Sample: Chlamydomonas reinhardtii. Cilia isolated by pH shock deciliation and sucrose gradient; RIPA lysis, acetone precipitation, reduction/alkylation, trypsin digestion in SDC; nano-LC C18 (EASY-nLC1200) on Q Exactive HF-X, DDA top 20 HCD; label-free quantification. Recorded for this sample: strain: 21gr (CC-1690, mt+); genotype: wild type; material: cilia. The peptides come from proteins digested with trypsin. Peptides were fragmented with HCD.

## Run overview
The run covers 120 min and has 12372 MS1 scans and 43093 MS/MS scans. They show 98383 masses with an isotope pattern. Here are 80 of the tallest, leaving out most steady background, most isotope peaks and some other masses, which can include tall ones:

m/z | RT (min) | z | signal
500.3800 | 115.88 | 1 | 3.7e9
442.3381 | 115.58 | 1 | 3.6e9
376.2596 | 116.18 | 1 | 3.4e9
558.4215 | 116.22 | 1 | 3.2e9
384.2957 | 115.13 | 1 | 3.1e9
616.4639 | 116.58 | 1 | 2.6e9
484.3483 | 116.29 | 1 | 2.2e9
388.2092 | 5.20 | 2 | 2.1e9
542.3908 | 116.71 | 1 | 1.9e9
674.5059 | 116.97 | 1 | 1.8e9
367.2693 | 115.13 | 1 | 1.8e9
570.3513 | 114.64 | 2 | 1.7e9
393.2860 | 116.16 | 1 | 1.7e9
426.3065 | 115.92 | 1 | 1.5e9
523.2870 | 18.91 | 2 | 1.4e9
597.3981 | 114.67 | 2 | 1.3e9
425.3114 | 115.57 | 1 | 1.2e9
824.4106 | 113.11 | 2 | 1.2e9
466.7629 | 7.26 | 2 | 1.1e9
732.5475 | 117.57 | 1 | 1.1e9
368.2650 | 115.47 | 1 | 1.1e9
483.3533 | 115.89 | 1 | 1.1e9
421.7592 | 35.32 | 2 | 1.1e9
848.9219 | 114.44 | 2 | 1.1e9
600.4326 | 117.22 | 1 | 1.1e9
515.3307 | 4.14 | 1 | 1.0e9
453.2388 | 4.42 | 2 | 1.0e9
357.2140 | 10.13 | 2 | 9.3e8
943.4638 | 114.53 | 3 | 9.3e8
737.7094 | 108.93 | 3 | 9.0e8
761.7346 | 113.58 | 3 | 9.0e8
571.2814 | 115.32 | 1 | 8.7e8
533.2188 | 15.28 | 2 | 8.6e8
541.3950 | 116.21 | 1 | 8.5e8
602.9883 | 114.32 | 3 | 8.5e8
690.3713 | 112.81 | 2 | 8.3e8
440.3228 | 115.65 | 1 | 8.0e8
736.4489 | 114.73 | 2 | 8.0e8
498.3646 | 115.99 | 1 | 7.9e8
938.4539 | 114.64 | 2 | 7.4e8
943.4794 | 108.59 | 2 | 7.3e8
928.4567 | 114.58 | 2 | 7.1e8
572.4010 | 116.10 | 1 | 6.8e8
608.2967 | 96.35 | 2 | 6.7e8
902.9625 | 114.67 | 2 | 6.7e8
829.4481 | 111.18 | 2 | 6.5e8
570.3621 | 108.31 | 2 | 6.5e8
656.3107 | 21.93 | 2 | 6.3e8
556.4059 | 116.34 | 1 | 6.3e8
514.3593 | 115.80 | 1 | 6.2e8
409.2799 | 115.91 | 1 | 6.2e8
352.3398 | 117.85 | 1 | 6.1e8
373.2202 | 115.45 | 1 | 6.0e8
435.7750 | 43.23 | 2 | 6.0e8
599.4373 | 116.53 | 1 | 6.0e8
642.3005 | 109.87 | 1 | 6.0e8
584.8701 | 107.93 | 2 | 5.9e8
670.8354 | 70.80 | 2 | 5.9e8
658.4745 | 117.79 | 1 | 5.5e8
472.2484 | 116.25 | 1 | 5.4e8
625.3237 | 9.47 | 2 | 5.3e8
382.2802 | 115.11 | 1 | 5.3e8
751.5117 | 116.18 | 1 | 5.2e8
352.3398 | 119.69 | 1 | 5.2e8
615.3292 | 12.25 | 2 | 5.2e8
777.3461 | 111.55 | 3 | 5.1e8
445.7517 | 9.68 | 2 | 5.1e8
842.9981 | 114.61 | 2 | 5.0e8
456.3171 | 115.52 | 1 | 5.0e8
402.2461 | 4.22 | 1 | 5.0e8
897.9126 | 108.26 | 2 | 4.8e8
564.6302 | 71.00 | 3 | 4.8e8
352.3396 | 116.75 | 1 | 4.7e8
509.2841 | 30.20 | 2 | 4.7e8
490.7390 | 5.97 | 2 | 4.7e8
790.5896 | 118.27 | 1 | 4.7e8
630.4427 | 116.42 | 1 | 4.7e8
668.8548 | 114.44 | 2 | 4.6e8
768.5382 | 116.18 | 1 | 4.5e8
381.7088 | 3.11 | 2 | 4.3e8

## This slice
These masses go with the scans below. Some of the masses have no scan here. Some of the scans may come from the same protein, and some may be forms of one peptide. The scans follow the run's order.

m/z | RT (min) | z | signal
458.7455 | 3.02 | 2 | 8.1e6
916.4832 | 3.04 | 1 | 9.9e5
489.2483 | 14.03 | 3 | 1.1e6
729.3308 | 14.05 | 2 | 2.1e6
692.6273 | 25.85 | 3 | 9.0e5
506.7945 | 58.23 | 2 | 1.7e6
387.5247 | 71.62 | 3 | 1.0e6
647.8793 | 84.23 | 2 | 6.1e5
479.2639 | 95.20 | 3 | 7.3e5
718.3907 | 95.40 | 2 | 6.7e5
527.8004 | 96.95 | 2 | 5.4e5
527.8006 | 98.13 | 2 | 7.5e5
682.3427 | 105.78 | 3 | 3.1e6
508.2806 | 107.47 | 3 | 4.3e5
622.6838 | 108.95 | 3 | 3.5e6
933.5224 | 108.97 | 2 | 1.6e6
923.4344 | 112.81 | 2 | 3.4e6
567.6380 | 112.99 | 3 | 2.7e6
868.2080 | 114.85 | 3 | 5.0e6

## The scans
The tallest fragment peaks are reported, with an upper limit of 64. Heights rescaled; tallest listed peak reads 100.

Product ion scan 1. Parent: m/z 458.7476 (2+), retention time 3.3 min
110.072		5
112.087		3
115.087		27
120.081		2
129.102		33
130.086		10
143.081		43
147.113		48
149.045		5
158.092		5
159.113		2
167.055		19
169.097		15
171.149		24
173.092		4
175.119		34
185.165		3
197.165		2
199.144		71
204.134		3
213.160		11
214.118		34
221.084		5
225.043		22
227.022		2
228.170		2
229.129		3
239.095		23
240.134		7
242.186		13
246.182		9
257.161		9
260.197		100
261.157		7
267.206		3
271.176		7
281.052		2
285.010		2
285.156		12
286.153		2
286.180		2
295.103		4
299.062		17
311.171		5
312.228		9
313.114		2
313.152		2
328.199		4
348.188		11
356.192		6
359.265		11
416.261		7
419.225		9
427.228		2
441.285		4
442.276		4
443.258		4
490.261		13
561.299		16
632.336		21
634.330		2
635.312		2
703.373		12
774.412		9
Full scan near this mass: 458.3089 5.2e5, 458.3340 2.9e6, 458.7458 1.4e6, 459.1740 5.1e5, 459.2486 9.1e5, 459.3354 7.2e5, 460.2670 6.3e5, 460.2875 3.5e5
Candidates:
  AAAAAAAASGGK, 0.99
Protein: Protein kinase domain-containing protein (CHLRE_12g538300v5, A0A2K3D5B0)
Annotation:
110.072		5 (none)
112.087		3 (none)
115.087		27 (a2)
120.081		2 (none)
129.102		33 (y1-H2O)
130.086		10 (y1-NH3)
143.081		43 (b2)
147.113		48 (y1)
149.045		5 (none)
158.092		5 (none)
159.113		2 (none)
167.055		19 (none)
169.097		15 (none)
171.149		24 (none)
173.092		4 (none)
175.119		34 (none)
185.165		3 (none)
197.165		2 (none)
199.144		71 (none)
204.134		3 (y2)
213.160		11 (none)
214.118		34 (b3)
221.084		5 (none)
225.043		22 (none)
227.022		2 (none)
228.170		2 (none)
229.129		3 (none)
239.095		23 (none)
240.134		7 (none)
242.186		13 (none)
246.182		9 (none)
257.161		9 (a4)
260.197		100 (none)
261.157		7 (y3)
267.206		3 (none)
271.176		7 (none)
281.052		2 (none)
285.010		2 (none)
285.156		12 (b4)
286.153		2 (none)
286.180		2 (none)
295.103		4 (none)
299.062		17 (none)
311.171		5 (none)
312.228		9 (none)
313.114		2 (none)
313.152		2 (none)
328.199		4 (a5)
348.188		11 (y4)
356.192		6 (b5)
359.265		11 (none)
416.261		7 (none)
419.225		9 (y5)
427.228		2 (b6)
441.285		4 (none)
442.276		4 (none)
443.258		4 (none)
490.261		13 (y6)
561.299		16 (y7)
632.336		21 (y8)
634.330		2 (none)
635.312		2 (none)
703.373		12 (y9)
774.412		9 (y10)

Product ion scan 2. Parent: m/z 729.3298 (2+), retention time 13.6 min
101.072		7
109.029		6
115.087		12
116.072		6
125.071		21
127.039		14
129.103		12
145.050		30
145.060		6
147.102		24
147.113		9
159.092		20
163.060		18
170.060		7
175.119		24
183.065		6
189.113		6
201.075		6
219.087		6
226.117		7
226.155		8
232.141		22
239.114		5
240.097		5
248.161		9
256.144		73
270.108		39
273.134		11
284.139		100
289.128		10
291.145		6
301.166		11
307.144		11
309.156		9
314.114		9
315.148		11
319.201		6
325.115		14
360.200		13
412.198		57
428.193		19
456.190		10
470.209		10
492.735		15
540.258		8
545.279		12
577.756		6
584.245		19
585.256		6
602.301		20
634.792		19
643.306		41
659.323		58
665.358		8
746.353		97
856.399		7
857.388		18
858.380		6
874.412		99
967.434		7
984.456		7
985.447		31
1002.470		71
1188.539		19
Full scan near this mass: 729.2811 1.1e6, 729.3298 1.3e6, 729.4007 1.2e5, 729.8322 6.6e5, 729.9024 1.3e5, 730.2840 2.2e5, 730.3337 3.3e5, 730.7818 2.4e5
Candidates:
  GDPWQQSGGGQQGR, 0.99
Protein: Protein kinase domain-containing protein (CHLRE_12g538300v5, A0A2K3D5B0)
Annotation:
101.072		7 (imm(Q))
109.029		6 (none)
115.087		12 (none)
116.072		6 (none)
125.071		21 (none)
127.039		14 (none)
129.103		12 (none)
145.050		30 (none)
145.060		6 (a2)
147.102		24 (none)
147.113		9 (none)
159.092		20 (imm(W))
163.060		18 (none)
170.060		7 (none)
175.119		24 (y1)
183.065		6 (none)
189.113		6 (none)
201.075		6 (none)
219.087		6 (none)
226.117		7 (none)
226.155		8 (none)
232.141		22 (y2)
239.114		5 (none)
240.097		5 (none)
248.161		9 (none)
256.144		73 (internal-PW-CO)
270.108		39 (b3)
273.134		11 (none)
284.139		100 (internal-PW)
289.128		10 (none)
291.145		6 (none)
301.166		11 (none)
307.144		11 (none)
309.156		9 (none)
314.114		9 (none)
315.148		11 (internal-WQ)
319.201		6 (none)
325.115		14 (none)
360.200		13 (y3)
412.198		57 (internal-PWQ)
428.193		19 (a4)
456.190		10 (b4)
470.209		10 (none)
492.735		15 (y10-H2O 2+)
540.258		8 (internal-PWQQ)
545.279		12 (y5)
577.756		6 (none)
584.245		19 (b5)
585.256		6 (none)
602.301		20 (y6)
634.792		19 (y12-NH3 2+)
643.306		41 (y12 2+)
659.323		58 (y7)
665.358		8 (none)
746.353		97 (y8)
856.399		7 (y9-H2O)
857.388		18 (y9-NH3)
858.380		6 (none)
874.412		99 (y9)
967.434		7 (none)
984.456		7 (y10-H2O)
985.447		31 (y10-NH3)
1002.470		71 (y10)
1188.539		19 (y11)

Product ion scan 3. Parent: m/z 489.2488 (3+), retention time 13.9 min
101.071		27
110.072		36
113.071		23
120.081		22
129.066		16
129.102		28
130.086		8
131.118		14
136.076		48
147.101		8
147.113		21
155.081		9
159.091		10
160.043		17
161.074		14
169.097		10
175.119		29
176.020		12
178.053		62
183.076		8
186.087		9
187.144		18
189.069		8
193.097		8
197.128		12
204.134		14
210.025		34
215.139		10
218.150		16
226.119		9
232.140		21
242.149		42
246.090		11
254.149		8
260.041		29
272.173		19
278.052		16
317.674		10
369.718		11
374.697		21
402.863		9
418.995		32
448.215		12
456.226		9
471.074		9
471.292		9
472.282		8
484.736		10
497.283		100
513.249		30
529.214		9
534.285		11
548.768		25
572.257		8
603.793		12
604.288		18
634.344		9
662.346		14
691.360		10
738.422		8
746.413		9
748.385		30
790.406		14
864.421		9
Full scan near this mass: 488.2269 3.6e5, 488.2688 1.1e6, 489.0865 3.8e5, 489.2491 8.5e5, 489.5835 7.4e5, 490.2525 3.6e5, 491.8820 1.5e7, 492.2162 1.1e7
Candidates:
  GALQAGGYGGHPQPR, 0.99
Protein: Protein kinase domain-containing protein (CHLRE_12g538300v5, A0A2K3D5B0)
Annotation:
101.071		27 (a2)
110.072		36 (imm(H))
113.071		23 (none)
120.081		22 (none)
129.066		16 (b2)
129.102		28 (none)
130.086		8 (none)
131.118		14 (none)
136.076		48 (imm(Y))
147.101		8 (none)
147.113		21 (none)
155.081		9 (none)
159.091		10 (none)
160.043		17 (none)
161.074		14 (none)
169.097		10 (none)
175.119		29 (y1)
176.020		12 (none)
178.053		62 (none)
183.076		8 (none)
186.087		9 (internal-AGG)
187.144		18 (none)
189.069		8 (none)
193.097		8 (none)
197.128		12 (none)
204.134		14 (none)
210.025		34 (none)
215.139		10 (none)
218.150		16 (none)
226.119		9 (internal-PQ)
232.140		21 (none)
242.149		42 (b3)
246.090		11 (none)
254.149		8 (none)
260.041		29 (none)
272.173		19 (y2)
278.052		16 (none)
317.674		10 (y5 2+)
369.718		11 (none)
374.697		21 (y7 2+)
402.863		9 (none)
418.995		32 (none)
448.215		12 (none)
456.226		9 (y8 2+)
471.074		9 (none)
471.292		9 (none)
472.282		8 (none)
484.736		10 (y9 2+)
497.283		100 (y4)
513.249		30 (y10 2+)
529.214		9 (none)
534.285		11 (none)
548.768		25 (y11 2+)
572.257		8 (none)
603.793		12 (none)
604.288		18 (y12-NH3 2+)
634.344		9 (y5)
662.346		14 (none)
691.360		10 (y6)
738.422		8 (none)
746.413		9 (none)
748.385		30 (y7)
790.406		14 (none)
864.421		9 (none)

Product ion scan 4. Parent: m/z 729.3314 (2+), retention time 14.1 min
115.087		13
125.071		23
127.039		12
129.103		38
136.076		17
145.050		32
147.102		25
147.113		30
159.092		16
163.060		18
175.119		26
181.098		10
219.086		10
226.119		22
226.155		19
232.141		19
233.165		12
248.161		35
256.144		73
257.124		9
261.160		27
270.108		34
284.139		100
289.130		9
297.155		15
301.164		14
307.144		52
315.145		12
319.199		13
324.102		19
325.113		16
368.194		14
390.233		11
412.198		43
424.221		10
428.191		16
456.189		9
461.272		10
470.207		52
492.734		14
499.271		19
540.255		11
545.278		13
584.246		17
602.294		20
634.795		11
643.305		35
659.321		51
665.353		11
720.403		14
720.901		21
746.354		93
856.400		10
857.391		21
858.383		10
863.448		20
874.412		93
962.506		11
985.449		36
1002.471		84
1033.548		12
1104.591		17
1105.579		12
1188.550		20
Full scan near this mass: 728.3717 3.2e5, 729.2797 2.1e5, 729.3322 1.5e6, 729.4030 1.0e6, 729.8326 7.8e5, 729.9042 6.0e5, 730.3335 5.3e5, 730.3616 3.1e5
The same precursor as scan 2. The peaks in common include that scan's y5, y6, y7, y8, y9, y10, y11 and y12 2+.
Candidates:
  GDPWQQSGGGQQGR, 0.99
Protein: Protein kinase domain-containing protein (CHLRE_12g538300v5, A0A2K3D5B0)
Annotation:
115.087		13 (none)
125.071		23 (none)
127.039		12 (none)
129.103		38 (none)
136.076		17 (none)
145.050		32 (none)
147.102		25 (none)
147.113		30 (none)
159.092		16 (imm(W))
163.060		18 (none)
175.119		26 (y1)
181.098		10 (none)
219.086		10 (none)
226.119		22 (none)
226.155		19 (none)
232.141		19 (y2)
233.165		12 (none)
248.161		35 (none)
256.144		73 (none)
257.124		9 (none)
261.160		27 (none)
270.108		34 (b3)
284.139		100 (none)
289.130		9 (none)
297.155		15 (none)
301.164		14 (none)
307.144		52 (none)
315.145		12 (none)
319.199		13 (none)
324.102		19 (none)
325.113		16 (none)
368.194		14 (none)
390.233		11 (none)
412.198		43 (internal-PWQ)
424.221		10 (none)
428.191		16 (a4)
456.189		9 (b4)
461.272		10 (none)
470.207		52 (none)
492.734		14 (y10-H2O 2+)
499.271		19 (none)
540.255		11 (internal-PWQQ)
545.278		13 (y5)
584.246		17 (b5)
602.294		20 (y6)
634.795		11 (y12-NH3 2+)
643.305		35 (y12 2+)
659.321		51 (y7)
665.353		11 (none)
720.403		14 (none)
720.901		21 (none)
746.354		93 (y8)
856.400		10 (y9-H2O)
857.391		21 (y9-NH3)
858.383		10 (none)
863.448		20 (none)
874.412		93 (y9)
962.506		11 (none)
985.449		36 (y10-NH3)
1002.471		84 (y10)
1033.548		12 (none)
1104.591		17 (none)
1105.579		12 (none)
1188.550		20 (y11)

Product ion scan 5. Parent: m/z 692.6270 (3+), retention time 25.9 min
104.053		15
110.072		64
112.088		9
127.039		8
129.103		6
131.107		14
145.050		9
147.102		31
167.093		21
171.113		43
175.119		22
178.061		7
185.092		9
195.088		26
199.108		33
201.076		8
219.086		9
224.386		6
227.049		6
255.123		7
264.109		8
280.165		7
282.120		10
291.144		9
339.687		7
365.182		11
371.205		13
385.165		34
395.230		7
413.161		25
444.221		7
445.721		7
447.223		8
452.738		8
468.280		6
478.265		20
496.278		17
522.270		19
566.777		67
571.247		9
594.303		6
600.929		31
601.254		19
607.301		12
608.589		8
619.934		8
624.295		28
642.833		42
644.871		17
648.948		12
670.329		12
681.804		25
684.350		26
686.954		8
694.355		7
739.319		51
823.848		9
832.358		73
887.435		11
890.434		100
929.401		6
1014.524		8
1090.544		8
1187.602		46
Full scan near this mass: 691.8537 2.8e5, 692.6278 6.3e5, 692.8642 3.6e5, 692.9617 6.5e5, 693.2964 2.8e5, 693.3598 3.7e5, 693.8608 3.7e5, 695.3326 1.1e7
Candidates:
  MSGHWDDDGGNPERPYSR, 0.99
Protein: Protein kinase domain-containing protein (CHLRE_12g538300v5, A0A2K3D5B0)
Annotation:
104.053		15 (imm(M))
110.072		64 (imm(H))
112.088		9 (imm(R-NH3))
127.039		8 (none)
129.103		6 (none)
131.107		14 (none)
145.050		9 (none)
147.102		31 (none)
167.093		21 (none)
171.113		43 (none)
175.119		22 (y1)
178.061		7 (none)
185.092		9 (none)
195.088		26 (none)
199.108		33 (none)
201.076		8 (none)
219.086		9 (none)
224.386		6 (none)
227.049		6 (none)
255.123		7 (none)
264.109		8 (internal-SGH-H2O)
280.165		7 (none)
282.120		10 (internal-SGH)
291.144		9 (none)
339.687		7 (y5 2+)
365.182		11 (none)
371.205		13 (none)
385.165		34 (a4)
395.230		7 (none)
413.161		25 (b4)
444.221		7 (y7-NH3 2+)
445.721		7 (none)
447.223		8 (none)
452.738		8 (y7 2+)
468.280		6 (none)
478.265		20 (none)
496.278		17 (none)
522.270		19 (y4)
566.777		67 (y10 2+)
571.247		9 (none)
594.303		6 (none)
600.929		31 (y15 3+)
601.254		19 (none)
607.301		12 (none)
608.589		8 (none)
619.934		8 (y16 3+)
624.295		28 (y11 2+)
642.833		42 (none)
644.871		17 (none)
648.948		12 (y17 3+)
670.329		12 (none)
681.804		25 (y12 2+)
684.350		26 (none)
686.954		8 (precursor-NH3 3+)
694.355		7 (none)
739.319		51 (y13 2+)
823.848		9 (y14-NH3 2+)
832.358		73 (y14 2+)
887.435		11 (y7-NH3)
890.434		100 (none)
929.401		6 (y16 2+)
1014.524		8 (none)
1090.544		8 (none)
1187.602		46 (none)

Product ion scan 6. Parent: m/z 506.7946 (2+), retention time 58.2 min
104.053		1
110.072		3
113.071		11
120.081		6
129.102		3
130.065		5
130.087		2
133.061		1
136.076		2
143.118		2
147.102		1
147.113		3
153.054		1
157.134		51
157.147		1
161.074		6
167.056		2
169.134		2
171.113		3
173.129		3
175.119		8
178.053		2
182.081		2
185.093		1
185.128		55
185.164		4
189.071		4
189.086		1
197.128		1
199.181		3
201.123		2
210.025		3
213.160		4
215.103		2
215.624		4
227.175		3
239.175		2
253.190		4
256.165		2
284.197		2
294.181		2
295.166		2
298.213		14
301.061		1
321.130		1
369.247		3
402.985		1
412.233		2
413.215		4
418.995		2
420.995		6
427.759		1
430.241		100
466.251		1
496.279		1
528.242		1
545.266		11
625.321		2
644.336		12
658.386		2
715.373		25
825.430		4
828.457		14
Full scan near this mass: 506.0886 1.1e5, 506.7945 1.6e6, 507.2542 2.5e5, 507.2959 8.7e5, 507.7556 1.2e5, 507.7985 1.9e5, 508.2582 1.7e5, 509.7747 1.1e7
Candidates:
  ALLAVDPSAR, 0.99
Protein: Protein kinase domain-containing protein (CHLRE_12g538300v5, A0A2K3D5B0)
Annotation:
104.053		1 (none)
110.072		3 (none)
113.071		11 (none)
120.081		6 (none)
129.102		3 (none)
130.065		5 (none)
130.087		2 (none)
133.061		1 (none)
136.076		2 (none)
143.118		2 (internal-AV-CO)
147.102		1 (none)
147.113		3 (none)
153.054		1 (none)
157.134		51 (a2)
157.147		1 (none)
161.074		6 (none)
167.056		2 (none)
169.134		2 (none)
171.113		3 (internal-AV)
173.129		3 (none)
175.119		8 (y1)
178.053		2 (none)
182.081		2 (none)
185.093		1 (internal-PS)
185.128		55 (b2)
185.164		4 (none)
189.071		4 (none)
189.086		1 (none)
197.128		1 (none)
199.181		3 (internal-LL-CO)
201.123		2 (none)
210.025		3 (none)
213.160		4 (none)
215.103		2 (internal-VD)
215.624		4 (none)
227.175		3 (internal-LL)
239.175		2 (none)
253.190		4 (none)
256.165		2 (none)
284.197		2 (internal-LAV)
294.181		2 (none)
295.166		2 (none)
298.213		14 (b3)
301.061		1 (none)
321.130		1 (none)
369.247		3 (b4)
402.985		1 (none)
412.233		2 (y4-H2O)
413.215		4 (y4-NH3)
418.995		2 (none)
420.995		6 (none)
427.759		1 (none)
430.241		100 (y4)
466.251		1 (none)
496.279		1 (none)
528.242		1 (y5-NH3)
545.266		11 (y5)
625.321		2 (none)
644.336		12 (y6)
658.386		2 (none)
715.373		25 (y7)
825.430		4 (none)
828.457		14 (y8)

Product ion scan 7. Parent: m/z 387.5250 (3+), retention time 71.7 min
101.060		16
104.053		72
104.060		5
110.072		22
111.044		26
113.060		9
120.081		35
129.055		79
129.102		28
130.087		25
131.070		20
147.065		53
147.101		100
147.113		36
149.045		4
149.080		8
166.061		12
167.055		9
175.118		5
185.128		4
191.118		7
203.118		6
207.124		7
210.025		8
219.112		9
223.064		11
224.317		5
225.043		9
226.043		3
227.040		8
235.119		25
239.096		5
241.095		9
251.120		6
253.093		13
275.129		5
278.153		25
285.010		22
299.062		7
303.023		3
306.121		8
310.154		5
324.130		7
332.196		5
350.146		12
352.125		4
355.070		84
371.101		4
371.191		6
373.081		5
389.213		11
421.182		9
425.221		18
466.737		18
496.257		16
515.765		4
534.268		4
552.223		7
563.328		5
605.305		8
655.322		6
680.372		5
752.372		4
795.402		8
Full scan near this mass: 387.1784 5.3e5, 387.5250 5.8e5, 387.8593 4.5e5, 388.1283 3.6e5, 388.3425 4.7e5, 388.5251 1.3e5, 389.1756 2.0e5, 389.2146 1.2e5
Candidates:
  MPHDALAFMK, 0.99
Protein: Protein kinase domain-containing protein (CHLRE_12g538300v5, A0A2K3D5B0)
Annotation:
101.060		16 (none)
104.053		72 (imm(M))
104.060		5 (none)
110.072		22 (imm(H))
111.044		26 (none)
113.060		9 (none)
120.081		35 (imm(F))
129.055		79 (none)
129.102		28 (y1-H2O)
130.087		25 (y1-NH3)
131.070		20 (none)
147.065		53 (none)
147.101		100 (none)
147.113		36 (y1)
149.045		4 (none)
149.080		8 (none)
166.061		12 (none)
167.055		9 (none)
175.118		5 (none)
185.128		4 (none)
191.118		7 (none)
203.118		6 (none)
207.124		7 (none)
210.025		8 (none)
219.112		9 (none)
223.064		11 (none)
224.317		5 (none)
225.043		9 (none)
226.043		3 (none)
227.040		8 (none)
235.119		25 (none)
239.096		5 (none)
241.095		9 (b4 2+)
251.120		6 (none)
253.093		13 (none)
275.129		5 (none)
278.153		25 (y2)
285.010		22 (none)
299.062		7 (none)
303.023		3 (none)
306.121		8 (none)
310.154		5 (none)
324.130		7 (internal-HDA)
332.196		5 (internal-LAF)
350.146		12 (internal-PHD)
352.125		4 (none)
355.070		84 (none)
371.101		4 (none)
371.191		6 (internal-DALA)
373.081		5 (none)
389.213		11 (none)
421.182		9 (internal-PHDA)
425.221		18 (y3)
466.737		18 (y8 2+)
496.257		16 (y4)
515.765		4 (none)
534.268		4 (internal-PHDAL)
552.223		7 (b5)
563.328		5 (none)
605.305		8 (internal-PHDALA)
655.322		6 (none)
680.372		5 (y6)
752.372		4 (none)
795.402		8 (y7)

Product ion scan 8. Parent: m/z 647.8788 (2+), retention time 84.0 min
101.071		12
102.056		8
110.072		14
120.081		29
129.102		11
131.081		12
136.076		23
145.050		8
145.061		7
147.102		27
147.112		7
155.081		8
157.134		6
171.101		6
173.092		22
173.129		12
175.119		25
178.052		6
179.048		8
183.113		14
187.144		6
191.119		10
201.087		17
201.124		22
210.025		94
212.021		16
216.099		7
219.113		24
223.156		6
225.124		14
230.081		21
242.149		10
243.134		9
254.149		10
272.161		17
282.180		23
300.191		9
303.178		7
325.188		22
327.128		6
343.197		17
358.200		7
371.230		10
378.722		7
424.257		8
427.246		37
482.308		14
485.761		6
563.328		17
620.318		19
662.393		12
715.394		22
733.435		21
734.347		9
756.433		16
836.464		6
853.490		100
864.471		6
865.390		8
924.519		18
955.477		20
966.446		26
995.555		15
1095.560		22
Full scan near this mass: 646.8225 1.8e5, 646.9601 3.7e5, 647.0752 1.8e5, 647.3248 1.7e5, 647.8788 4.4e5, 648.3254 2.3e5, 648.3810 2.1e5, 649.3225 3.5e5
Candidates:
  VTVAAPPVSLANR, 0.99
Protein: Uncharacterized protein (CHLRE_05g244500v5, A0A2K3DS90)
Annotation:
101.071		12 (none)
102.056		8 (none)
110.072		14 (none)
120.081		29 (none)
129.102		11 (none)
131.081		12 (none)
136.076		23 (none)
145.050		8 (none)
145.061		7 (none)
147.102		27 (none)
147.112		7 (none)
155.081		8 (none)
157.134		6 (none)
171.101		6 (none)
173.092		22 (none)
173.129		12 (a2)
175.119		25 (y1)
178.052		6 (none)
179.048		8 (none)
183.113		14 (b2-H2O)
187.144		6 (none)
191.119		10 (none)
201.087		17 (none)
201.124		22 (b2)
210.025		94 (none)
212.021		16 (none)
216.099		7 (none)
219.113		24 (none)
223.156		6 (none)
225.124		14 (none)
230.081		21 (none)
242.149		10 (internal-VAA)
243.134		9 (none)
254.149		10 (internal-TVA-H2O)
272.161		17 (internal-TVA)
282.180		23 (b3-H2O)
300.191		9 (b3)
303.178		7 (none)
325.188		22 (none)
327.128		6 (none)
343.197		17 (internal-TVAA)
358.200		7 (none)
371.230		10 (b4)
378.722		7 (y7 2+)
424.257		8 (b5-H2O)
427.246		37 (y8 2+)
482.308		14 (none)
485.761		6 (none)
563.328		17 (none)
620.318		19 (none)
662.393		12 (none)
715.394		22 (none)
733.435		21 (none)
734.347		9 (none)
756.433		16 (y7)
836.464		6 (y8-NH3)
853.490		100 (y8)
864.471		6 (none)
865.390		8 (none)
924.519		18 (y9)
955.477		20 (none)
966.446		26 (none)
995.555		15 (y10)
1095.560		22 (none)
Probable second peptide in the scan: AESGSMAVFLQR, 2+, precursor 648.32. Ions: b2 201.087, y2 303.178, y4 563.328, y5 662.393, y6 733.435, y7 864.471, y10 1095.560

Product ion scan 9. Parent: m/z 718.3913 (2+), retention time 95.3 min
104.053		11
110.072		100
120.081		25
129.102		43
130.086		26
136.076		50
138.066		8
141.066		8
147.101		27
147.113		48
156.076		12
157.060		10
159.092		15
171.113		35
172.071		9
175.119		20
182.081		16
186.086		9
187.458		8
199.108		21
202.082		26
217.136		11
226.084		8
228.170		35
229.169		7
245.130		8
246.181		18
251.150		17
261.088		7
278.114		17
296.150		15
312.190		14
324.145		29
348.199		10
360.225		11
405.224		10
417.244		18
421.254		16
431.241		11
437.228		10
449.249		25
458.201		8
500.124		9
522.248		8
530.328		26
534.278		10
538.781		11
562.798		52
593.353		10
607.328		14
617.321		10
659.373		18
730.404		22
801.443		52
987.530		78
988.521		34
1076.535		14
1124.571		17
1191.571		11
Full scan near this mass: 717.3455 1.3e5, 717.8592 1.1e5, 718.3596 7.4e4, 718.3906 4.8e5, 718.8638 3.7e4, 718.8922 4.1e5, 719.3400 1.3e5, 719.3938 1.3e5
Candidates:
  TPLHWAAELGNVK, 0.99
Protein: Uncharacterized protein (CHLRE_09g407250v5, A8J7T3)
Annotation:
104.053		11 (none)
110.072		100 (imm(H))
120.081		25 (none)
129.102		43 (y1-H2O)
130.086		26 (y1-NH3)
136.076		50 (none)
138.066		8 (none)
141.066		8 (none)
147.101		27 (none)
147.113		48 (y1)
156.076		12 (none)
157.060		10 (none)
159.092		15 (imm(W))
171.113		35 (a2)
172.071		9 (internal-GN)
175.119		20 (none)
182.081		16 (none)
186.086		9 (none)
187.458		8 (none)
199.108		21 (b2)
202.082		26 (none)
217.136		11 (none)
226.084		8 (none)
228.170		35 (y2-H2O)
229.169		7 (none)
245.130		8 (none)
246.181		18 (y2)
251.150		17 (internal-LH)
261.088		7 (none)
278.114		17 (none)
296.150		15 (internal-HW-CO)
312.190		14 (b3)
324.145		29 (internal-HW)
348.199		10 (none)
360.225		11 (y3)
405.224		10 (none)
417.244		18 (y4)
421.254		16 (a4)
431.241		11 (b4-H2O)
437.228		10 (internal-LHW)
449.249		25 (b4)
458.201		8 (internal-WAAE)
500.124		9 (none)
522.248		8 (none)
530.328		26 (y5)
534.278		10 (internal-PLHW)
538.781		11 (b10 2+)
562.798		52 (y10 2+)
593.353		10 (none)
607.328		14 (none)
617.321		10 (b5-H2O)
659.373		18 (y6)
730.404		22 (y7)
801.443		52 (y8)
987.530		78 (y9)
988.521		34 (none)
1076.535		14 (b10)
1124.571		17 (y10)
1191.571		11 (none)

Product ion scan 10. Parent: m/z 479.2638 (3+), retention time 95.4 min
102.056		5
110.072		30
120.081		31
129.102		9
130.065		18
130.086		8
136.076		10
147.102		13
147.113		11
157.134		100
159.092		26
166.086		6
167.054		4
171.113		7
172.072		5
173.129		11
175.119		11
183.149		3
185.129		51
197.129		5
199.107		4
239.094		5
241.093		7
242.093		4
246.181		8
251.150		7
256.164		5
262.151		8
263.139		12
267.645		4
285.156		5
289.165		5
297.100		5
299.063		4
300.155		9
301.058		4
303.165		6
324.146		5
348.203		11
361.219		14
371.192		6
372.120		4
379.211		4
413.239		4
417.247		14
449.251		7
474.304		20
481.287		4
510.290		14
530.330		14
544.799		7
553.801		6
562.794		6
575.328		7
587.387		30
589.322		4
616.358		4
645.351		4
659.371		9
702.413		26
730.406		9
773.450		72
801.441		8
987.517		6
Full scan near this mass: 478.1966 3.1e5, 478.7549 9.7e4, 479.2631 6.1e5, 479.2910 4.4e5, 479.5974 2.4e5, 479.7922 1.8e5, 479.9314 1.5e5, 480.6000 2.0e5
The same neutral mass as scan 9, at another charge and at about the same time. Recurring here: scan 9's y2, y4, y5, y6, y7, y8, y9 and y10 2+.
Candidates:
  TPLHWAAELGNVK, 0.99
Protein: Uncharacterized protein (CHLRE_09g407250v5, A8J7T3)
Annotation:
102.056		5 (imm(E))
110.072		30 (imm(H))
120.081		31 (none)
129.102		9 (y1-H2O)
130.065		18 (none)
130.086		8 (y1-NH3)
136.076		10 (none)
147.102		13 (none)
147.113		11 (y1)
157.134		100 (none)
159.092		26 (imm(W))
166.086		6 (none)
167.054		4 (none)
171.113		7 (a2)
172.072		5 (none)
173.129		11 (none)
175.119		11 (none)
183.149		3 (none)
185.129		51 (none)
197.129		5 (none)
199.107		4 (b2)
239.094		5 (none)
241.093		7 (none)
242.093		4 (none)
246.181		8 (y2)
251.150		7 (none)
256.164		5 (none)
262.151		8 (none)
263.139		12 (none)
267.645		4 (none)
285.156		5 (internal-LGN)
289.165		5 (none)
297.100		5 (none)
299.063		4 (none)
300.155		9 (internal-ELG)
301.058		4 (none)
303.165		6 (none)
324.146		5 (none)
348.203		11 (internal-PLH)
361.219		14 (none)
371.192		6 (none)
372.120		4 (none)
379.211		4 (none)
413.239		4 (none)
417.247		14 (y4)
449.251		7 (b4)
474.304		20 (none)
481.287		4 (none)
510.290		14 (none)
530.330		14 (y5)
544.799		7 (none)
553.801		6 (none)
562.794		6 (y10 2+)
575.328		7 (none)
587.387		30 (none)
589.322		4 (none)
616.358		4 (none)
645.351		4 (none)
659.371		9 (y6)
702.413		26 (none)
730.406		9 (y7)
773.450		72 (none)
801.441		8 (y8)
987.517		6 (y9)
Probable second peptide in the scan: ALADLLVSR, 2+, precursor 479.29. Ions: y1 175.119, b2 185.129, b3 256.164, y2 262.151, y3 361.219, b4 371.192, y4 474.304, y5 587.387, y6 702.413, y7 773.450

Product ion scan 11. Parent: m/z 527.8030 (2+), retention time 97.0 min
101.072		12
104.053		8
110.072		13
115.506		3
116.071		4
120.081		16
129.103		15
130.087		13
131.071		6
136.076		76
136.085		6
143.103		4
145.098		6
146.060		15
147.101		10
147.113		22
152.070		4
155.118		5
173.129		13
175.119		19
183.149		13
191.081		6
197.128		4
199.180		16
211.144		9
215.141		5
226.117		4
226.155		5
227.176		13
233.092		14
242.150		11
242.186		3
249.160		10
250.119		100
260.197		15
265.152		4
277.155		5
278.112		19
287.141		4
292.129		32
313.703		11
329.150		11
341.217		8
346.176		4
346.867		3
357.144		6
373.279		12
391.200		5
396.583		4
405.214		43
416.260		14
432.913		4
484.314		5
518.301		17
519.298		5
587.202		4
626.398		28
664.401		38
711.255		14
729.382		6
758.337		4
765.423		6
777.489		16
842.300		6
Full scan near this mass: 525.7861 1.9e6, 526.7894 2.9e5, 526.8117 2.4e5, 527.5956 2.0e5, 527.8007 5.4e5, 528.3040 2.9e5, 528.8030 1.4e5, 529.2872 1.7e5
Candidates:
  NYIYQLIK, 0.98
Protein: Protein kinase domain-containing protein (CHLRE_12g538300v5, A0A2K3D5B0)
Annotation:
101.072		12 (imm(Q))
104.053		8 (none)
110.072		13 (none)
115.506		3 (none)
116.071		4 (none)
120.081		16 (none)
129.103		15 (y1-H2O)
130.087		13 (y1-NH3)
131.071		6 (none)
136.076		76 (imm(Y))
136.085		6 (none)
143.103		4 (none)
145.098		6 (none)
146.060		15 (none)
147.101		10 (none)
147.113		22 (y1)
152.070		4 (none)
155.118		5 (none)
173.129		13 (none)
175.119		19 (none)
183.149		13 (none)
191.081		6 (none)
197.128		4 (none)
199.180		16 (none)
211.144		9 (none)
215.141		5 (none)
226.117		4 (none)
226.155		5 (none)
227.176		13 (none)
233.092		14 (none)
242.150		11 (none)
242.186		3 (y2-H2O)
249.160		10 (none)
250.119		100 (a2)
260.197		15 (y2)
265.152		4 (none)
277.155		5 (none)
278.112		19 (b2)
287.141		4 (none)
292.129		32 (none)
313.703		11 (none)
329.150		11 (none)
341.217		8 (none)
346.176		4 (none)
346.867		3 (none)
357.144		6 (none)
373.279		12 (y3)
391.200		5 (b3)
396.583		4 (none)
405.214		43 (internal-IYQ)
416.260		14 (none)
432.913		4 (none)
484.314		5 (y4-NH3)
518.301		17 (internal-IYQL)
519.298		5 (none)
587.202		4 (none)
626.398		28 (none)
664.401		38 (y5)
711.255		14 (none)
729.382		6 (none)
758.337		4 (none)
765.423		6 (none)
777.489		16 (y6)
842.300		6 (none)

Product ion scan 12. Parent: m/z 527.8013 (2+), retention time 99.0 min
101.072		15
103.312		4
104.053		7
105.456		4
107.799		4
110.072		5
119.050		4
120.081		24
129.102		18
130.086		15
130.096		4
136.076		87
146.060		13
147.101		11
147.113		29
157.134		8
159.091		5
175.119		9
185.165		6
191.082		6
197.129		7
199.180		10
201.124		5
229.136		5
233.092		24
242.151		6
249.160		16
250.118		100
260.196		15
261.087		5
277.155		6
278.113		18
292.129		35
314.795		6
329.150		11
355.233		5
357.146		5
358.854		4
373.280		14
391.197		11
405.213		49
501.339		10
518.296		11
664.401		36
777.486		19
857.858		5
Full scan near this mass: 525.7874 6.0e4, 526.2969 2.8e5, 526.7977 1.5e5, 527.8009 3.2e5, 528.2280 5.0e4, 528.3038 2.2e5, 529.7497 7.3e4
Same precursor as scan 11, but 2 min later. Recurring here: scan 11's b2, b3, y1, y2, y3, y5 and y6.
Candidates:
  NYIYQLIK, 0.99
Protein: Protein kinase domain-containing protein (CHLRE_12g538300v5, A0A2K3D5B0)
Annotation:
101.072		15 (imm(Q))
103.312		4 (none)
104.053		7 (none)
105.456		4 (none)
107.799		4 (none)
110.072		5 (none)
119.050		4 (none)
120.081		24 (none)
129.102		18 (y1-H2O)
130.086		15 (y1-NH3)
130.096		4 (none)
136.076		87 (imm(Y))
146.060		13 (none)
147.101		11 (none)
147.113		29 (y1)
157.134		8 (none)
159.091		5 (none)
175.119		9 (none)
185.165		6 (none)
191.082		6 (none)
197.129		7 (none)
199.180		10 (none)
201.124		5 (none)
229.136		5 (none)
233.092		24 (none)
242.151		6 (internal-QL)
249.160		16 (internal-YI-CO)
250.118		100 (a2)
260.196		15 (y2)
261.087		5 (b2-NH3)
277.155		6 (internal-YI)
278.113		18 (b2)
292.129		35 (internal-YQ)
314.795		6 (none)
329.150		11 (none)
355.233		5 (internal-QLI)
357.146		5 (none)
358.854		4 (none)
373.280		14 (y3)
391.197		11 (b3)
405.213		49 (internal-IYQ)
501.339		10 (y4)
518.296		11 (internal-IYQL)
664.401		36 (y5)
777.486		19 (y6)
857.858		5 (none)

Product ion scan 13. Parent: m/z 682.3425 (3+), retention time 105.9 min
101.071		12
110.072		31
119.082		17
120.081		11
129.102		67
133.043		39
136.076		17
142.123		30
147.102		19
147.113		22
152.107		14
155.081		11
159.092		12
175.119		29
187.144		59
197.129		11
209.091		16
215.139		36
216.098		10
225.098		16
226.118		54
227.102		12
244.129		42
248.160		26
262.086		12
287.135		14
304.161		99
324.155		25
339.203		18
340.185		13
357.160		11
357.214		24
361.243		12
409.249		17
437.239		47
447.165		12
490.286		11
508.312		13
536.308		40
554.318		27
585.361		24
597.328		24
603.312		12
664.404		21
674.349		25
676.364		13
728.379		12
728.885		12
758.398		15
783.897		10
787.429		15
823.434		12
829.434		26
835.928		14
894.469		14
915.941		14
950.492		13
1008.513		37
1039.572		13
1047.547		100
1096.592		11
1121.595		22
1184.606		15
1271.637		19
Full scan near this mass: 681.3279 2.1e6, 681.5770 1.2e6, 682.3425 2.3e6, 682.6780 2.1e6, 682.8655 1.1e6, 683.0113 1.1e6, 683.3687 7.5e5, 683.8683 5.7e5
Candidates:
  LTC(+57.02)SQALSHPYLAALDER, 0.99
Protein: Protein kinase domain-containing protein (CHLRE_12g538300v5, A0A2K3D5B0)
Annotation:
101.071		12 (imm(Q))
110.072		31 (imm(H))
119.082		17 (none)
120.081		11 (none)
129.102		67 (none)
133.043		39 (imm(C(cam)))
136.076		17 (imm(Y))
142.123		30 (none)
147.102		19 (none)
147.113		22 (none)
152.107		14 (none)
155.081		11 (none)
159.092		12 (none)
175.119		29 (y1)
187.144		59 (a2)
197.129		11 (b2-H2O)
209.091		16 (none)
215.139		36 (b2)
216.098		10 (none)
225.098		16 (none)
226.118		54 (none)
227.102		12 (none)
244.129		42 (none)
248.160		26 (none)
262.086		12 (none)
287.135		14 (y2-NH3)
304.161		99 (y2)
324.155		25 (none)
339.203		18 (none)
340.185		13 (none)
357.160		11 (b3-H2O)
357.214		24 (none)
361.243		12 (none)
409.249		17 (none)
437.239		47 (none)
447.165		12 (internal-C(+57.02)SQA)
490.286		11 (none)
508.312		13 (none)
536.308		40 (none)
554.318		27 (none)
585.361		24 (none)
597.328		24 (none)
603.312		12 (y5)
664.404		21 (none)
674.349		25 (y6)
676.364		13 (none)
728.379		12 (y13 2+)
728.885		12 (y13 2+ M+1)
758.398		15 (none)
783.897		10 (y14-NH3 2+)
787.429		15 (y7)
823.434		12 (none)
829.434		26 (none)
835.928		14 (y15 2+)
894.469		14 (none)
915.941		14 (y16 2+)
950.492		13 (y8)
1008.513		37 (none)
1039.572		13 (none)
1047.547		100 (y9)
1096.592		11 (none)
1121.595		22 (none)
1184.606		15 (y10)
1271.637		19 (y11)

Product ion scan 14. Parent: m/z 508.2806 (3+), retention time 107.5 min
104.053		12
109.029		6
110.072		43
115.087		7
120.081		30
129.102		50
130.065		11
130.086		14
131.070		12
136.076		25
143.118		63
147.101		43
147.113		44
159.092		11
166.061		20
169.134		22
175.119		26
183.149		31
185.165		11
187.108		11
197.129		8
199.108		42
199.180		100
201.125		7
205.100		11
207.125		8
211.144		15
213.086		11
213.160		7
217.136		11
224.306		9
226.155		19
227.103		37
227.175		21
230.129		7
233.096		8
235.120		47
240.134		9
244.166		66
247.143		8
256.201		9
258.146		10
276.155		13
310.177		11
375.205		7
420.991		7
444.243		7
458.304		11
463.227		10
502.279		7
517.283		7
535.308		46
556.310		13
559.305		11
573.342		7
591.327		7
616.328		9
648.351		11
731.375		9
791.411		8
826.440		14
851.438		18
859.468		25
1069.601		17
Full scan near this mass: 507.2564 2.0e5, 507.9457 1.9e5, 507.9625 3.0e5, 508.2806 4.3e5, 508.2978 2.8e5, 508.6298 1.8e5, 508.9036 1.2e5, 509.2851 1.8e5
Candidates: none found
A peptide near this m/z would explain some peaks: LLPEPIKDVAAMPK, 3+, precursor 507.96. Ions: y1 147.113, b2 227.175, y2 244.166, y3 375.205, y5 517.283, y7 731.375, y8 859.468, y10 1069.601

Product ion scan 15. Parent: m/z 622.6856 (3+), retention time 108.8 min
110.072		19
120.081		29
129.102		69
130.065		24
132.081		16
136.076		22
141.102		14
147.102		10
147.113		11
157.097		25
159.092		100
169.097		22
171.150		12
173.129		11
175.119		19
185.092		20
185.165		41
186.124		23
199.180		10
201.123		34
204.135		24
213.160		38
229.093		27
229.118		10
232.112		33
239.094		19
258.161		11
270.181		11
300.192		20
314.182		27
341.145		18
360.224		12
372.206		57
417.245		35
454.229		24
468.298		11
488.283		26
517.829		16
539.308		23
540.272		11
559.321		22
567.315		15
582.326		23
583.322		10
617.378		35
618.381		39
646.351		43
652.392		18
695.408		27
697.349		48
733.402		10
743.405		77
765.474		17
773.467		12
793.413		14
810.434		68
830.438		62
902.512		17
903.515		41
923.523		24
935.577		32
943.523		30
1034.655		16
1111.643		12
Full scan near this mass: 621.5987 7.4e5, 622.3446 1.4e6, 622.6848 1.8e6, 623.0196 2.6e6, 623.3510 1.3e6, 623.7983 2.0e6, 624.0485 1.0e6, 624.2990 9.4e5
Candidates:
  DIKPENLLISPSAAGGVGK, 0.99
Protein: Protein kinase domain-containing protein (CHLRE_12g538300v5, A0A2K3D5B0)
Annotation:
110.072		19 (none)
120.081		29 (none)
129.102		69 (y1-H2O)
130.065		24 (none)
132.081		16 (none)
136.076		22 (none)
141.102		14 (none)
147.102		10 (none)
147.113		11 (y1)
157.097		25 (none)
159.092		100 (none)
169.097		22 (none)
171.150		12 (none)
173.129		11 (none)
175.119		19 (none)
185.092		20 (none)
185.165		41 (none)
186.124		23 (y2-H2O)
199.180		10 (none)
201.123		34 (a2)
204.135		24 (y2)
213.160		38 (none)
229.093		27 (none)
229.118		10 (b2)
232.112		33 (none)
239.094		19 (none)
258.161		11 (none)
270.181		11 (none)
300.192		20 (none)
314.182		27 (none)
341.145		18 (internal-PEN)
360.224		12 (y4)
372.206		57 (y9 2+)
417.245		35 (y5)
454.229		24 (internal-PENL)
468.298		11 (none)
488.283		26 (y6)
517.829		16 (none)
539.308		23 (none)
540.272		11 (none)
559.321		22 (y7)
567.315		15 (internal-PENLL)
582.326		23 (none)
583.322		10 (none)
617.378		35 (none)
618.381		39 (none)
646.351		43 (y8)
652.392		18 (none)
695.408		27 (none)
697.349		48 (b6)
733.402		10 (none)
743.405		77 (y9)
765.474		17 (none)
773.467		12 (none)
793.413		14 (b7-NH3)
810.434		68 (b7)
830.438		62 (y10)
902.512		17 (none)
903.515		41 (none)
923.523		24 (b8)
935.577		32 (none)
943.523		30 (y11)
1034.655		16 (none)
1111.643		12 (none)

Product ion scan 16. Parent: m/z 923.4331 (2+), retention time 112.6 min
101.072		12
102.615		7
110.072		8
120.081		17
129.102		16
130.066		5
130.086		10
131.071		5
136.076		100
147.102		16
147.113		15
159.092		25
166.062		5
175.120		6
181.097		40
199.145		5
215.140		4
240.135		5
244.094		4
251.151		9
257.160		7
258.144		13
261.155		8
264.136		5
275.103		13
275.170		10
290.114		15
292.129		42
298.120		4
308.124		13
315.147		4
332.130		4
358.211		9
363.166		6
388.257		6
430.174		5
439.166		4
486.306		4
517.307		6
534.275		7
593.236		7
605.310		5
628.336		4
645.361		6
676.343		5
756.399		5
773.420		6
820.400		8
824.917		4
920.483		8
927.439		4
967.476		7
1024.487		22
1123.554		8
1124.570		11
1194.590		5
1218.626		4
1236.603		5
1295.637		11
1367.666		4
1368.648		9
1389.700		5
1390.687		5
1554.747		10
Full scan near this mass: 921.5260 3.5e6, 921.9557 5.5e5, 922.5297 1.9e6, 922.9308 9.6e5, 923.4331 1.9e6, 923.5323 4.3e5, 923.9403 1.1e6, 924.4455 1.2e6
Candidates:
  YQWDQGFFQQEIQK as its M+1 isotope, 0.70
  YQWDQ(+0.98)GFFQQEIQK, 0.20
The 1 Da shift has two readings: isotope or deamidation.
Protein: Photosystem II CP47 reaction center protein (psbB, P37255)
Annotation (top candidate):
101.072		12 (imm(Q))
102.615		7 (none)
110.072		8 (none)
120.081		17 (imm(F))
129.102		16 (y1-H2O)
130.066		5 (none)
130.086		10 (y1-NH3)
131.071		5 (none)
136.076		100 (imm(Y))
147.102		16 (none)
147.113		15 (y1)
159.092		25 (imm(W))
166.062		5 (none)
175.120		6 (none)
181.097		40 (none)
199.145		5 (none)
215.140		4 (none)
240.135		5 (none)
244.094		4 (internal-DQ)
251.151		9 (none)
257.160		7 (y2-H2O)
258.144		13 (y2-NH3)
261.155		8 (none)
264.136		5 (a2)
275.103		13 (b2-NH3)
275.170		10 (y2)
290.114		15 (none)
292.129		42 (b2)
298.120		4 (none)
308.124		13 (none)
315.147		4 (internal-QW)
332.130		4 (none)
358.211		9 (none)
363.166		6 (none)
388.257		6 (y3)
430.174		5 (internal-QWD)
439.166		4 (none)
486.306		4 (none)
517.307		6 (y4)
534.275		7 (y8 2+)
593.236		7 (b4)
605.310		5 (none)
628.336		4 (y5-NH3)
645.361		6 (y5)
676.343		5 (none)
756.399		5 (y6-NH3)
773.420		6 (y6)
820.400		8 (none)
824.917		4 (none)
920.483		8 (y7)
927.439		4 (none)
967.476		7 (none)
1024.487		22 (none)
1123.554		8 (none)
1124.570		11 (y9)
1194.590		5 (none)
1218.626		4 (none)
1236.603		5 (none)
1295.637		11 (none)
1367.666		4 (y11)
1368.648		9 (none)
1389.700		5 (none)
1390.687		5 (none)
1554.747		10 (none)

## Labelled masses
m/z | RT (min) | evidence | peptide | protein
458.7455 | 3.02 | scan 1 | AAAAAAAASGGK | Protein kinase domain-containing protein (A0A2K3D5B0)
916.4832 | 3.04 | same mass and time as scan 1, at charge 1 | AAAAAAAASGGK | Protein kinase domain-containing protein (A0A2K3D5B0)
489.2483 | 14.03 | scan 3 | GALQAGGYGGHPQPR | Protein kinase domain-containing protein (A0A2K3D5B0)
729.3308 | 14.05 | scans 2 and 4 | GDPWQQSGGGQQGR | Protein kinase domain-containing protein (A0A2K3D5B0)
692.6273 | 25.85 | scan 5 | MSGHWDDDGGNPERPYSR | Protein kinase domain-containing protein (A0A2K3D5B0)
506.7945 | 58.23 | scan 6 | ALLAVDPSAR | Protein kinase domain-containing protein (A0A2K3D5B0)
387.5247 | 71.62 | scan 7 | MPHDALAFMK | Protein kinase domain-containing protein (A0A2K3D5B0)
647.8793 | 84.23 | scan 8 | VTVAAPPVSLANR | Uncharacterized protein (A0A2K3DS90)
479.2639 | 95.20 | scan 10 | TPLHWAAELGNVK | Uncharacterized protein (A8J7T3)
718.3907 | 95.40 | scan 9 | TPLHWAAELGNVK | Uncharacterized protein (A8J7T3)
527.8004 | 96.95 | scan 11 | NYIYQLIK | Protein kinase domain-containing protein (A0A2K3D5B0)
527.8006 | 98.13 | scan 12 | NYIYQLIK | Protein kinase domain-containing protein (A0A2K3D5B0)
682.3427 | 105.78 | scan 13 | LTC(+57.02)SQALSHPYLAALDER | Protein kinase domain-containing protein (A0A2K3D5B0)
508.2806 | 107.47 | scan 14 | unlabelled | -
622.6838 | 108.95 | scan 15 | DIKPENLLISPSAAGGVGK | Protein kinase domain-containing protein (A0A2K3D5B0)
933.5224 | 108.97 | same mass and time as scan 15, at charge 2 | DIKPENLLISPSAAGGVGK | Protein kinase domain-containing protein (A0A2K3D5B0)
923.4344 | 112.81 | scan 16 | YQWDQGFFQQEIQK as its M+1 isotope (uncertain) | psbB
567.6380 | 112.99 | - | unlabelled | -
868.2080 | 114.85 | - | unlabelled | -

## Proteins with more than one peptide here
- Scans 1, 2, 3, 4, 5, 6, 7, 11, 12, 13 and 15: 9 peptides of Protein kinase domain-containing protein (CHLRE_12g538300v5, A0A2K3D5B0). These scans cover residues 123-130, 144-162, 280-317, 383-394, 449-463, 559-572 and 586-603 of its 640 residues.